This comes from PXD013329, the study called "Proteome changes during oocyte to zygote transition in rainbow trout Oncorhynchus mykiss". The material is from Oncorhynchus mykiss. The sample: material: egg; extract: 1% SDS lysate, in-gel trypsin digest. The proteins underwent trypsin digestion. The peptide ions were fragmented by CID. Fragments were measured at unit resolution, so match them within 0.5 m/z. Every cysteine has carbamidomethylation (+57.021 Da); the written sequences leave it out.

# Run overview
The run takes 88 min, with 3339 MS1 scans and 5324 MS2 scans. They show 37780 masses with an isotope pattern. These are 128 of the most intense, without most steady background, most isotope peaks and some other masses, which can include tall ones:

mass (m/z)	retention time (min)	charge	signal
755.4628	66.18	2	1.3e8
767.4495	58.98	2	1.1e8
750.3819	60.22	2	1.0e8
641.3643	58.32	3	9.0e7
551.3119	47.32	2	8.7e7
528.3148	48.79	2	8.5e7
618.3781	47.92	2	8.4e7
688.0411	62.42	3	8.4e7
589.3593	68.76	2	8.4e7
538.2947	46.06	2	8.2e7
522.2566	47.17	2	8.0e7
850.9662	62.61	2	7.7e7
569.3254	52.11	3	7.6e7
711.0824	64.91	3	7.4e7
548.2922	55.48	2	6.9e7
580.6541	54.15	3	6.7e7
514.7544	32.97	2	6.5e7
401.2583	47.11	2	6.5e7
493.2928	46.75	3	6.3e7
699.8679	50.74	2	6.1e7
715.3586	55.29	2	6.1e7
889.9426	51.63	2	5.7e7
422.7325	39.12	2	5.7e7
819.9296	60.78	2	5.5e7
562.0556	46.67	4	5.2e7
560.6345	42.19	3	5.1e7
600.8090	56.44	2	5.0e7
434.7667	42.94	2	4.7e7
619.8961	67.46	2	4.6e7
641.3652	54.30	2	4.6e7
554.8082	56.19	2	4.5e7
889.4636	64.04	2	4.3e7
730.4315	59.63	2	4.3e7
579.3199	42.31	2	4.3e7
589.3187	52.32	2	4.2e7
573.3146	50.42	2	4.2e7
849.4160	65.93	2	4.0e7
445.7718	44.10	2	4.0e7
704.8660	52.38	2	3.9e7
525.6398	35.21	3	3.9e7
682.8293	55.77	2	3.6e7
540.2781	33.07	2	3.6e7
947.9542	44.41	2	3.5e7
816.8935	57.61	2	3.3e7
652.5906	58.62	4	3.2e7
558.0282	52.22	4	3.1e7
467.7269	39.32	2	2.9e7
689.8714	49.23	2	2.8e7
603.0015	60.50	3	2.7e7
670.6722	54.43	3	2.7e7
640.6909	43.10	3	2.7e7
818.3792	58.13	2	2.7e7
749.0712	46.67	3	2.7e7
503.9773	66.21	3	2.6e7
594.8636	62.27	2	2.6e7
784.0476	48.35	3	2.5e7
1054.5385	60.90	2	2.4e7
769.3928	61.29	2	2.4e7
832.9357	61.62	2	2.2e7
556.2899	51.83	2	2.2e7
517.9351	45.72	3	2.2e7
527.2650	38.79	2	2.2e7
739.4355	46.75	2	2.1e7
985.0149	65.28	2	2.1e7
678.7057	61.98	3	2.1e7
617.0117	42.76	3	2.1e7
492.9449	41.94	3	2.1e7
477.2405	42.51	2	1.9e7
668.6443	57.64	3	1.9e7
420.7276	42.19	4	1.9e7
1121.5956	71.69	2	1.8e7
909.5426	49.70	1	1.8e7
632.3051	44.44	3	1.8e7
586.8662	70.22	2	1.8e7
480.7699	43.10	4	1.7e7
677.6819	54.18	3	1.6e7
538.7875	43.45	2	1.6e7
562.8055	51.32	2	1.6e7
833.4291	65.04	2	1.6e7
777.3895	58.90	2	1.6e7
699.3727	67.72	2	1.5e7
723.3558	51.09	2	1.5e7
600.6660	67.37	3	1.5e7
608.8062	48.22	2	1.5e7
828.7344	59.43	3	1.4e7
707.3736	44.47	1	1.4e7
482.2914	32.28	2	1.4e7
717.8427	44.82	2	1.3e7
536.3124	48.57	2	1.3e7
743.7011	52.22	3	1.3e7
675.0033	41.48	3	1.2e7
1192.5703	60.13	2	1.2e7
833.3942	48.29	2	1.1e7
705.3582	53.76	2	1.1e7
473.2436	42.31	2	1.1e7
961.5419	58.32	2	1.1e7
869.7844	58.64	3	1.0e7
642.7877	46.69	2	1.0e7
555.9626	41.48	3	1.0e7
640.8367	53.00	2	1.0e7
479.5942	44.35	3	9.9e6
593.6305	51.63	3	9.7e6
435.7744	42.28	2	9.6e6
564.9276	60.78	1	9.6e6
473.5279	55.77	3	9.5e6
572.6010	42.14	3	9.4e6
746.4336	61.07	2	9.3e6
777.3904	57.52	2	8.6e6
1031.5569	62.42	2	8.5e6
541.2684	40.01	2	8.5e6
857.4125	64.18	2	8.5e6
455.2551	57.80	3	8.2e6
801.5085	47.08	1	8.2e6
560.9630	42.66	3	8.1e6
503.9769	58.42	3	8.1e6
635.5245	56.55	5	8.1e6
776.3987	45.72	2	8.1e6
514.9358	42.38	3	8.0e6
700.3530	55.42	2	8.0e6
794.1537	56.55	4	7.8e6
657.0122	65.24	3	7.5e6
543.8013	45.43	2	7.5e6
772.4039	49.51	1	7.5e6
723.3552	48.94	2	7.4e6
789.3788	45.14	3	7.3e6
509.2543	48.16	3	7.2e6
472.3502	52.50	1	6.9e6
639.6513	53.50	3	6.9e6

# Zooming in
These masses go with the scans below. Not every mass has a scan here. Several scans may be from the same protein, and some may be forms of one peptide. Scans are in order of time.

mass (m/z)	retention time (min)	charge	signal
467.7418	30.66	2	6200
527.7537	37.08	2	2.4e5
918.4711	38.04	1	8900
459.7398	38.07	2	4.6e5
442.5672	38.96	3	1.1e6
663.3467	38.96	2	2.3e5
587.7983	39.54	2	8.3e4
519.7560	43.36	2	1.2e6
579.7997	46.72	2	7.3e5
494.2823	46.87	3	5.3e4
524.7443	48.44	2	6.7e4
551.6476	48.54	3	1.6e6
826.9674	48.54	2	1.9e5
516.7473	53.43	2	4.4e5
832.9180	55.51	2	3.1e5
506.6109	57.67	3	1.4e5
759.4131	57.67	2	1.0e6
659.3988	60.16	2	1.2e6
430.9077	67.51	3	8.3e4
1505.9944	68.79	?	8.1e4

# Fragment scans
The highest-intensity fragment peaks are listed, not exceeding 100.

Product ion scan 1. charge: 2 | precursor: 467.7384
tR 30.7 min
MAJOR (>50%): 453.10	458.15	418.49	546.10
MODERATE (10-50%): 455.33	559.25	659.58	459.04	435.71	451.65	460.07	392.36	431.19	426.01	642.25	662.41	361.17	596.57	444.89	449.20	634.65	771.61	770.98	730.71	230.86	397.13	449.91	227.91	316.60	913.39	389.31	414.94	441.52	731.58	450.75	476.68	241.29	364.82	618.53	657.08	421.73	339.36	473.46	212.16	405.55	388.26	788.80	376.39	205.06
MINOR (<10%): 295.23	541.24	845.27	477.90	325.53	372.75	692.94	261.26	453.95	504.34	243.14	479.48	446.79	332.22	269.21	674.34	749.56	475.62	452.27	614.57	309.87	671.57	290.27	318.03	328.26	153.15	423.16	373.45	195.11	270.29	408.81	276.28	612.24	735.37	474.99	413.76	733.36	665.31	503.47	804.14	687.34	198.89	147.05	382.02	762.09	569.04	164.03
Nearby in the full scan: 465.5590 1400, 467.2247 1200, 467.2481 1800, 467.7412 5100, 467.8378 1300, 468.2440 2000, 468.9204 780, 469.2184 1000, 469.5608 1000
Rank 1: GM(ox)ALAVDNK 0.98
Labelled peaks:
147.05	y1
261.26	y2
376.39	y3
546.10	y5
659.58	y6
205.06	b2
389.31	b4
559.25	b6
674.34	b7
243.14	y2-18
541.24	b6-18

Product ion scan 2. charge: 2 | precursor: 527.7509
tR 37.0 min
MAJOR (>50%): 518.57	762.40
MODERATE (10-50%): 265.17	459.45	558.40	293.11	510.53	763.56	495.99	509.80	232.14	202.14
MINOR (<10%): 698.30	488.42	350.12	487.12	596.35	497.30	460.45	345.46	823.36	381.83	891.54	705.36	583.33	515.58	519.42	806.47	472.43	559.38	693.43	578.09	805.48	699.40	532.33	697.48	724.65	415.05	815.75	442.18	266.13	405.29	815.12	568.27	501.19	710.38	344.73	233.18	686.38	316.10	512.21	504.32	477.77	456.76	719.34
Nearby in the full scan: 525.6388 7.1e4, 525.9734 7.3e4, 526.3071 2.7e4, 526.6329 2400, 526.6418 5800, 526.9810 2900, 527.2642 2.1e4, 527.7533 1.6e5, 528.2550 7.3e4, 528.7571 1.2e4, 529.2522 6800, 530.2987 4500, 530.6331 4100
Rank 1: YEGM(ox)VNIGR 0.90
Labelled peaks:
232.14	y2
459.45	y4
558.40	y5
705.36	y6
762.40	y7
381.83	y7^2
891.54	y8
293.11	b2
350.12	b3
497.30	b4
596.35	b5
823.36	b7
693.43	b6-17
806.47	b7-17
265.17	a2
518.57	precursor-18^2
460.45	y4+i
559.38	y5+i
763.56	y7+i

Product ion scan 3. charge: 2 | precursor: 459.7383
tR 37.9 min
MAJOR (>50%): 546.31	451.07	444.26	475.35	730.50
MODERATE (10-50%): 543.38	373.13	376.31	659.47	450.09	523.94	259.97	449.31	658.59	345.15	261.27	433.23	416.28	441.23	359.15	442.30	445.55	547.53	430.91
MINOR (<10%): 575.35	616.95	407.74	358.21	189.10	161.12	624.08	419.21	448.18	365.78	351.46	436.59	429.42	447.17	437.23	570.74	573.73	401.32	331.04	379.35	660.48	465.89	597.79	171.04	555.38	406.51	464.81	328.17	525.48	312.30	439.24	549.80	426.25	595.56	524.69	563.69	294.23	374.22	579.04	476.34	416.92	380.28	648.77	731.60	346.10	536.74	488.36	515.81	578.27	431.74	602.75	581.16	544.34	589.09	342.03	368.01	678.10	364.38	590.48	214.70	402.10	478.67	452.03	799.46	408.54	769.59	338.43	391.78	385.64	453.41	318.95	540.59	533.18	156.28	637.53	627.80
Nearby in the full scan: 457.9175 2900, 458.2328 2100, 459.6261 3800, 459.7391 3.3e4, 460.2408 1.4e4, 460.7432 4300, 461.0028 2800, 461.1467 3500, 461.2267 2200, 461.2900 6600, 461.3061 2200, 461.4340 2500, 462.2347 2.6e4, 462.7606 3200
Relative to scan 1, this peptide measures about 16.00 Da lighter. The peaks in common include that scan's y2, y3, y5 and y6. Moved by the same mass: that scan's b2 to 189.10, b4 to 373.13, b6 to 543.38.
Rank 1: GMALAVDNK 0.99
Labelled peaks:
261.27	y2
376.31	y3
475.35	y4
546.31	y5
659.47	y6
730.50	y7
189.10	b2
373.13	b4
444.26	b5
543.38	b6
358.21	y3-18
359.15	y3-17
171.04	b2-18
426.25	b5-18
161.12	a2
416.28	a5
451.07	precursor-18^2
374.22	b4+i
476.34	y4+i
544.34	b6+i
660.48	y6+i
731.60	y7+i

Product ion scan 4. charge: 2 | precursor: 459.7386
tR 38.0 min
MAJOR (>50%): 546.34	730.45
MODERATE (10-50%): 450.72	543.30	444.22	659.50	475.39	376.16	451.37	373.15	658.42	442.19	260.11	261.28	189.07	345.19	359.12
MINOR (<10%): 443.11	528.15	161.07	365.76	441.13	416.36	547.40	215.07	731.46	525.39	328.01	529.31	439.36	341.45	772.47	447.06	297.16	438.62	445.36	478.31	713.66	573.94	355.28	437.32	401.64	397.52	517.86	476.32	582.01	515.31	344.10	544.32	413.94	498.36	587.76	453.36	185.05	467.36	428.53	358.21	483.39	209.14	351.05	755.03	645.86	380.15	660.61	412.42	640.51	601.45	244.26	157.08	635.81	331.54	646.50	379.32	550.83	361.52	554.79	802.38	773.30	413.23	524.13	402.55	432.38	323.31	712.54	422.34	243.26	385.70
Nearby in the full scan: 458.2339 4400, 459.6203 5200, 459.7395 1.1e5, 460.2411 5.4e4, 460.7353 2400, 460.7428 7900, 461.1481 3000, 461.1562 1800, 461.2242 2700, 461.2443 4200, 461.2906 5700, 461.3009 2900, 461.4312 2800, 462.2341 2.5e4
The same precursor as scan 3 and at about the same time. Shared peaks include that scan's b4, b5, b6, y3, y4, y5, y6 and y7.
Rank 1: GMALAVDNK 0.99
Labelled peaks:
376.16	y3
475.39	y4
546.34	y5
659.50	y6
730.45	y7
365.76	y7^2
189.07	b2
260.11	b3
373.15	b4
444.22	b5
543.30	b6
658.42	b7
772.47	b8
359.12	y3-17
355.28	b4-18
525.39	b6-18
161.07	a2
345.19	a4
515.31	a6
450.72	precursor-18^2
445.36	b5+i
476.32	y4+i
544.32	b6+i
547.40	y5+i
660.61	y6+i
731.46	y7+i
773.30	b8+i

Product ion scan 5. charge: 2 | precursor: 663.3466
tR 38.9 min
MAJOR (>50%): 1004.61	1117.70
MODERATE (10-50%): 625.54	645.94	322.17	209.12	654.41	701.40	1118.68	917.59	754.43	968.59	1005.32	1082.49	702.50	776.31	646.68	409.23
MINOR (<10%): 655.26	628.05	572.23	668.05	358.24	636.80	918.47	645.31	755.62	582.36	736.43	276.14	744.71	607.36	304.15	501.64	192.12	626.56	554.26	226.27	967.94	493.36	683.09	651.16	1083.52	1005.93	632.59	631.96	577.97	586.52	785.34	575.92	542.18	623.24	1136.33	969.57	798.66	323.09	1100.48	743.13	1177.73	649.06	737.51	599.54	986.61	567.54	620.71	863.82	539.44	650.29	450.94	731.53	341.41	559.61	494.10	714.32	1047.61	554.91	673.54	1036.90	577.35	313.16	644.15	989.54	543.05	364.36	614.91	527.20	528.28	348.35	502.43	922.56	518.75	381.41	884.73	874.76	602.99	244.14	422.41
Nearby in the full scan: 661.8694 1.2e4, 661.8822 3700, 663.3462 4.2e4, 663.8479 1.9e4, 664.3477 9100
Rank 1: AHISYEPGLNPK 0.99
Labelled peaks:
358.24	y3
625.54	y6
754.43	y7
917.59	y8
1004.61	y9
1117.70	y10
628.05	y11^2
209.12	b2
322.17	b3
409.23	b4
572.23	b5
701.40	b6
968.59	b9
1082.49	b10
226.27	y2-18
607.36	y6-18
736.43	y7-18
304.15	b3-18
554.26	b5-18
654.41	precursor-18^2
626.56	y6+i
702.50	b6+i
737.51	y7-18+i
755.62	y7+i
918.47	y8+i
969.57	b9+i
1083.52	b10+i
1118.68	y10+i

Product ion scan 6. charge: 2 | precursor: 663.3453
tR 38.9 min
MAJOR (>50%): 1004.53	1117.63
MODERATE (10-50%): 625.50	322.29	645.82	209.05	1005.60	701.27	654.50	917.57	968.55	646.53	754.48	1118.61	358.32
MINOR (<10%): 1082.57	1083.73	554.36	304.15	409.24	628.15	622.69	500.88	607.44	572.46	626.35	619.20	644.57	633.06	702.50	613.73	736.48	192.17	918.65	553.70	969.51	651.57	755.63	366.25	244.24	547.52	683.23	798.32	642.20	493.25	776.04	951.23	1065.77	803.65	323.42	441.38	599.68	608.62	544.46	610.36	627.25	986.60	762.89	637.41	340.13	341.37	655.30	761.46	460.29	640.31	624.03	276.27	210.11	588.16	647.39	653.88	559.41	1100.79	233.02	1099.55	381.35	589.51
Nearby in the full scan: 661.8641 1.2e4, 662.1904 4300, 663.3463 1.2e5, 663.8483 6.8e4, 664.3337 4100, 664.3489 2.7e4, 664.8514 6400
Same precursor as scan 5 and at about the same time. The peaks in common include that scan's b9, b10, y3, y6, y7, y8, y9 and y10.
Rank 1: AHISYEPGLNPK 0.99
Labelled peaks:
244.24	y2
358.32	y3
625.50	y6
754.48	y7
917.57	y8
1004.53	y9
1117.63	y10
209.05	b2
322.29	b3
409.24	b4
572.46	b5
701.27	b6
798.32	b7
968.55	b9
1082.57	b10
607.44	y6-18
736.48	y7-18
192.17	b2-17
304.15	b3-18
554.36	b5-18
654.50	precursor-18^2
608.62	y6-18+i
626.35	y6+i
755.63	y7+i
918.65	y8+i
969.51	b9+i
1005.60	y9+i
1083.73	b10+i
1118.61	y10+i

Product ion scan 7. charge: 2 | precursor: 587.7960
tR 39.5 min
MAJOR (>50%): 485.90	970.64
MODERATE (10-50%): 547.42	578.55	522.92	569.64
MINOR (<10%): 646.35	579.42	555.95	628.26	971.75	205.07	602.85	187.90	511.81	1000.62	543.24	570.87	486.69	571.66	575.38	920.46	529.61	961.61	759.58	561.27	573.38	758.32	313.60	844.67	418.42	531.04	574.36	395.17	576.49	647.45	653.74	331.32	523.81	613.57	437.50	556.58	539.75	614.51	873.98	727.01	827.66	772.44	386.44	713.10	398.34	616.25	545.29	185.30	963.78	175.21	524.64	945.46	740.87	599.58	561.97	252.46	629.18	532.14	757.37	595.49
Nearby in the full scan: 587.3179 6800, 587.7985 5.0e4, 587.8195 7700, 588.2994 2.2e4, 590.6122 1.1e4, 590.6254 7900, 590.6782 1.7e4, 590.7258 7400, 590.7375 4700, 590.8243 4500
Rank 1: GM(ox)PNLVESGVR 0.99
Labelled peaks:
547.42	y5
646.35	y6
759.58	y7
970.64	y9
485.90	y9^2
205.07	b2
628.26	b6
844.67	b8
1000.62	b10
578.55	precursor-18^2
629.18	b6+i
647.45	y6+i
971.75	y9+i

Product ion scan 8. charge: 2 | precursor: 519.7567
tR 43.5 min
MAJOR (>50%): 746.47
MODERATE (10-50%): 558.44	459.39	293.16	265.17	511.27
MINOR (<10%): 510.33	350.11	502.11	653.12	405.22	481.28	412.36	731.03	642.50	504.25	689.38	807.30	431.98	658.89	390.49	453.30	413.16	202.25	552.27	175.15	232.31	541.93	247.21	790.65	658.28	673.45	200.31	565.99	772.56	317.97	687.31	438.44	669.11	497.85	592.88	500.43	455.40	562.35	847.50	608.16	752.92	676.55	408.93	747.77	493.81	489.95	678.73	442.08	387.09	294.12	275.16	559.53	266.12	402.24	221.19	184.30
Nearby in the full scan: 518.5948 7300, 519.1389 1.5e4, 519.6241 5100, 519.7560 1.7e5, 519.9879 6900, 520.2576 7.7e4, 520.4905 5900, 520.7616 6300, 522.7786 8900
Relative to scan 2, this peptide measures about 15.99 Da lighter. Recurring here: that scan's b2, b3, y2, y4 and y5. Shifted by that mass: scan 2's b4 to 481.28, b7 to 807.30, y6 to 689.38, y7 to 746.47.
Rank 1: YEGMVNIGR 0.99
Labelled peaks:
175.15	y1
232.31	y2
459.39	y4
558.44	y5
689.38	y6
746.47	y7
293.16	b2
350.11	b3
481.28	b4
807.30	b7
265.17	a2
453.30	a4
552.27	a5
559.53	y5+i

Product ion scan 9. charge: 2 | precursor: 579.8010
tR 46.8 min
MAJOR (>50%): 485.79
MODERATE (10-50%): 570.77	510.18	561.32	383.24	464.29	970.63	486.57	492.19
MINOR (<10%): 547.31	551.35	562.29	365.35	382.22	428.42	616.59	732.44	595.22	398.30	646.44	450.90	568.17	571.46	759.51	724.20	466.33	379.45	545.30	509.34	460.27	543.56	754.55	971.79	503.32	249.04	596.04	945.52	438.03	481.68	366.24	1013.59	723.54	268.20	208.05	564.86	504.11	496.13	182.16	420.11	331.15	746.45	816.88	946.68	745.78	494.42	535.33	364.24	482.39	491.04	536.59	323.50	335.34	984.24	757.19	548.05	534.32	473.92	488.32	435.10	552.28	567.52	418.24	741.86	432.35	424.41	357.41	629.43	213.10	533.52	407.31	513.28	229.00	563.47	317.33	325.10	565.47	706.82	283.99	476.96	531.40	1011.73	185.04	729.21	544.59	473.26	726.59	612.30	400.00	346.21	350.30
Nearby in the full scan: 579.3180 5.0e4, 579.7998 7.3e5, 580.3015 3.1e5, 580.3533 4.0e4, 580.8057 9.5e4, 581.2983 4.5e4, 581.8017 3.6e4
Relative to scan 7, this peptide measures about 15.99 Da lighter. Shared peaks include that scan's y5, y6, y7, y9 and y9^2.
Rank 1: GMPNLVESGVR 0.99
Labelled peaks:
331.15	y3
547.31	y5
646.44	y6
759.51	y7
970.63	y9
485.79	y9^2
551.35	y10^2
268.20	b3-18
382.22	b4-18
383.24	b4-17
723.54	b7-18
570.77	precursor-18^2
971.79	y9+i

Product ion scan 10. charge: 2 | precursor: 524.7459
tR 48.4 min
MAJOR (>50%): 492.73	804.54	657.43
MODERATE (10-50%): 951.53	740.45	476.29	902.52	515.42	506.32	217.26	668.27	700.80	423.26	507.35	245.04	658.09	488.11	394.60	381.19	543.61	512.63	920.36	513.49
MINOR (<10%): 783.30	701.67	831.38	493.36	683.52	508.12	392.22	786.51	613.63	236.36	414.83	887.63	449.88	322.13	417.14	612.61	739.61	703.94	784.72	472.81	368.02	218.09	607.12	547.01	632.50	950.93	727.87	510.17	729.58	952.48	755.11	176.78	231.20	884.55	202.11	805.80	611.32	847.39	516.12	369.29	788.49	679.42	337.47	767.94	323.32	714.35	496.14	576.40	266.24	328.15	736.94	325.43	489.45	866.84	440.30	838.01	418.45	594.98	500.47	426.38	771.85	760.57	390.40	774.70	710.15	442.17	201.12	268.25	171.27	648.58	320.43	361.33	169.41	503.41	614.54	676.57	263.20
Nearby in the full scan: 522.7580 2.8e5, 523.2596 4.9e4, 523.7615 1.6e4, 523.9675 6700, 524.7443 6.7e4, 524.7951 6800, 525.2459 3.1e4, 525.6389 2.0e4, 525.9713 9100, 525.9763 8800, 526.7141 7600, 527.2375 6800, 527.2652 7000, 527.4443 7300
Rank 1: PFM(ox)FEYAK 0.99
Labelled peaks:
381.19	y3
657.43	y5
804.54	y6
951.53	y7
476.29	y7^2
245.04	b2
392.22	b3
668.27	b5
831.38	b6
902.52	b7
493.36	y4-17
786.51	y6-18
884.55	b7-18
217.26	a2
952.48	y7+i

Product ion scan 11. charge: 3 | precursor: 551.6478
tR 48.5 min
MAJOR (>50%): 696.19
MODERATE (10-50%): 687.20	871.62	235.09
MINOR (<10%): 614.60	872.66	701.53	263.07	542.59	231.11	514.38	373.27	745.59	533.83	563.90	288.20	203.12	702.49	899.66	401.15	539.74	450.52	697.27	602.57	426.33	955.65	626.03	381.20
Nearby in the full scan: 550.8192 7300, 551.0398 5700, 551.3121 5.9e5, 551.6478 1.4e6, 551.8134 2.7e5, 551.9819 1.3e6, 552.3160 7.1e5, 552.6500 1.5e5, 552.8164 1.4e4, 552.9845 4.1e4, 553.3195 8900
Rank 1: YVYTVKPTVDGGLIK 0.99
Labelled peaks:
373.27	y3
701.53	y7
899.66	y9
514.38	y10^2
614.60	y12^2
696.19	y13^2
263.07	b2
687.20	y13-18^2
235.09	a2
702.49	y7+i

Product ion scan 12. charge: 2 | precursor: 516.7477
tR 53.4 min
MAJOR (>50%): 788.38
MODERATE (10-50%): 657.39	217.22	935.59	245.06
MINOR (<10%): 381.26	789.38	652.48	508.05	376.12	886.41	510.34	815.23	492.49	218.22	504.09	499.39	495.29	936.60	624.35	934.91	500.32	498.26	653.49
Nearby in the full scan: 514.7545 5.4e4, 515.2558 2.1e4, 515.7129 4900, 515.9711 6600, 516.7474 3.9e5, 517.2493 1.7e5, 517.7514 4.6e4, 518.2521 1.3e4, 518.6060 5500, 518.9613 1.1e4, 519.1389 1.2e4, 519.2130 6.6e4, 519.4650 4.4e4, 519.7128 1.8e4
Compared with scan 10, this peptide measures about 16.00 Da lighter. Recurring here: scan 10's b2, y3 and y5. Moved by the same mass: that scan's b3 to 376.12, b5 to 652.48, b7 to 886.41, y6 to 788.38, y7 to 935.59.
Rank 1: PFMFEYAK 0.99
Labelled peaks:
381.26	y3
510.34	y4
657.39	y5
788.38	y6
935.59	y7
245.06	b2
376.12	b3
652.48	b5
886.41	b7
217.22	a2
508.05	precursor-18^2
653.49	b5+i
789.38	y6+i
936.60	y7+i

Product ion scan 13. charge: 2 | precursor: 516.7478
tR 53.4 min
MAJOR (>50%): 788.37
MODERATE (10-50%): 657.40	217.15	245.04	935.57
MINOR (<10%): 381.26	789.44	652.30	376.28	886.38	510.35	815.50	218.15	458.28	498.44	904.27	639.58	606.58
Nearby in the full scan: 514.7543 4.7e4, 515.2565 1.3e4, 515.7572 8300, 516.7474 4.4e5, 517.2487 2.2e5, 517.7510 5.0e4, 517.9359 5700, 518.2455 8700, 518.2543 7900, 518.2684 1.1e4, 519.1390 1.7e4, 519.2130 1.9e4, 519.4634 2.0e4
The same precursor as scan 12 and at about the same time. Shared peaks include scan 12's b3, b5, b7, y3, y4, y5, y6 and y7.
Rank 1: PFMFEYAK 0.99
Labelled peaks:
218.15	y2
381.26	y3
510.35	y4
657.40	y5
788.37	y6
935.57	y7
245.04	b2
376.28	b3
652.30	b5
815.50	b6
886.38	b7
217.15	a2
789.44	y6+i

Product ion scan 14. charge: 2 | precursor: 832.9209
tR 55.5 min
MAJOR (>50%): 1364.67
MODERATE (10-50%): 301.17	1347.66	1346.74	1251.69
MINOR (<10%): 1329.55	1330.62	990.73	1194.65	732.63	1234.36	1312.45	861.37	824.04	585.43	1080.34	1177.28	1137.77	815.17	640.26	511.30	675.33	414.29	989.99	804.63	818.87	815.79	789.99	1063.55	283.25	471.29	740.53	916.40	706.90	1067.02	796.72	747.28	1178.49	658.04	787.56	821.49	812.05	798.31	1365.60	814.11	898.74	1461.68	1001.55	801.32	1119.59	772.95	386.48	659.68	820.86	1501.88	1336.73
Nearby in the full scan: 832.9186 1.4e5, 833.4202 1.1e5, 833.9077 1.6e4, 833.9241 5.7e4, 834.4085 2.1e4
Rank 1: VSNLNFEEFNGIPGK 0.99
Labelled peaks:
585.43	y6
732.63	y7
861.37	y8
990.73	y9
1137.77	y10
675.33	b6
804.63	b7
1080.34	b9
1194.65	b10
511.30	b5-17
301.17	y3 or b3
1251.69	y11 or b11
1346.74	b12-18 or y12-18
1347.66	b12-17 or y12-17
1364.67	y12 or b12
824.04	precursor-18^2

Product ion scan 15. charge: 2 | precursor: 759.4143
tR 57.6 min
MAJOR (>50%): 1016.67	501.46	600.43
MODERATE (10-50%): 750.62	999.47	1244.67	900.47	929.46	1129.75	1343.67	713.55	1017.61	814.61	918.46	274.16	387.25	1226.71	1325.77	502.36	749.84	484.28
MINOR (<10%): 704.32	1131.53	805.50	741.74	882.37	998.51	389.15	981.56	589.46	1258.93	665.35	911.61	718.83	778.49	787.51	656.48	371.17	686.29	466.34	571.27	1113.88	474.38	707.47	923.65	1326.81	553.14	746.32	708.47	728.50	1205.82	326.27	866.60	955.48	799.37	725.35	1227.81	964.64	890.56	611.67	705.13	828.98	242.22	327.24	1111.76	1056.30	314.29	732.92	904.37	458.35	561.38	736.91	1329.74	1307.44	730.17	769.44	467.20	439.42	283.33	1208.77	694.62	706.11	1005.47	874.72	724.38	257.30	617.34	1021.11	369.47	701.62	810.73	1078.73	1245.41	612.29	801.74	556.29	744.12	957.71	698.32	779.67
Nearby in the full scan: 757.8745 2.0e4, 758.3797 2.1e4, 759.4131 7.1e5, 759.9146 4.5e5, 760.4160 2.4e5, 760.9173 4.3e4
Rank 1: TSAEISDTIVNIVR 0.99
Labelled peaks:
274.16	y2
387.25	y3
501.46	y4
600.43	y5
713.55	y6
814.61	y7
929.46	y8
1016.67	y9
1129.75	y10
1258.93	y11
665.35	y12^2
389.15	b4
589.46	b6
704.32	b7
805.50	b8
918.46	b9
1131.53	b11
1244.67	b12
1343.67	b13
911.61	y8-18
998.51	y9-18
371.17	b4-18
571.27	b6-18
686.29	b7-18
787.51	b8-18
900.47	b9-18
999.47	b10-18
1226.71	b12-18
1325.77	b13-18
474.38	a5
484.28	b5-18 or y4-17
750.62	precursor-18^2
705.13	b7+i
1227.81	b12-18+i

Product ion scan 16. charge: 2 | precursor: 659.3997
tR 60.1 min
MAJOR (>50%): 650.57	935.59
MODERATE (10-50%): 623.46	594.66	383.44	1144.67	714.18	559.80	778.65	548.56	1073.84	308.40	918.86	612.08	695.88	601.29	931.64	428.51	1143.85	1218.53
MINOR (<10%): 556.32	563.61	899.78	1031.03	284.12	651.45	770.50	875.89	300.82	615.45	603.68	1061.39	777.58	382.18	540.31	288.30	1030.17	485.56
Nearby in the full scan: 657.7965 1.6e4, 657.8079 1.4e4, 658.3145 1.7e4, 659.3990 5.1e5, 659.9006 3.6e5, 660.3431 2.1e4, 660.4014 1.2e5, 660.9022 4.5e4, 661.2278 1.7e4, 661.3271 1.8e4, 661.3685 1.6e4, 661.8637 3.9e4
Rank 1: IIGVSAQTFLLR 0.95
Labelled peaks:
288.30	y2
548.56	y4
777.58	y6
935.59	y8
284.12	b3
383.44	b4
770.50	b8
1143.85	b11
1073.84	y10-18
899.78	b9-18
650.57	precursor-18^2

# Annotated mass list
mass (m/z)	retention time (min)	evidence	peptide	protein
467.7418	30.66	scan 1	GM(ox)ALAVDNK	vtg3
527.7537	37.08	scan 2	YEGM(ox)VNIGR	vtg3
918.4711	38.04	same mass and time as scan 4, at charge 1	GMALAVDNK	vtg3
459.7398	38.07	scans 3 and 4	GMALAVDNK	vtg3
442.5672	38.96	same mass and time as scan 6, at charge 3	AHISYEPGLNPK	vtg3
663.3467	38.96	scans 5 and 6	AHISYEPGLNPK	vtg3
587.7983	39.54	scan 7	GM(ox)PNLVESGVR	vtg3
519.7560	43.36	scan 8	YEGMVNIGR	vtg3
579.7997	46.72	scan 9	GMPNLVESGVR	vtg3
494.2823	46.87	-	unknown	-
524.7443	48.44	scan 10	PFM(ox)FEYAK	vtg3
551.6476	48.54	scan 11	YVYTVKPTVDGGLIK	vtg3
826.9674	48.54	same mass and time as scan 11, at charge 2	YVYTVKPTVDGGLIK	vtg3
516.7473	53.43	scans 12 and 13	PFMFEYAK	vtg3
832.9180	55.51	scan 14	VSNLNFEEFNGIPGK	vtg3
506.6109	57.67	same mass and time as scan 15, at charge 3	TSAEISDTIVNIVR	vtg3
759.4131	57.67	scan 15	TSAEISDTIVNIVR	vtg3
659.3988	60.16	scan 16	IIGVSAQTFLLR	vtg3
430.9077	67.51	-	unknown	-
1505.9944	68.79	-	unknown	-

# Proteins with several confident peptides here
- Scans 1, 2, 3, 4, 5, 6, 7, 8, 9, 10, 11, 12, 13, 14, 15 and 16: 9 peptides of Vitellogenin 3, phosvitinless (vtg3, A0A8C7M1J7). These scans cover residues 16-27, 34-53, 60-86, 106-113, 121-134, 197-205 and 220-234 of its 1281 residues.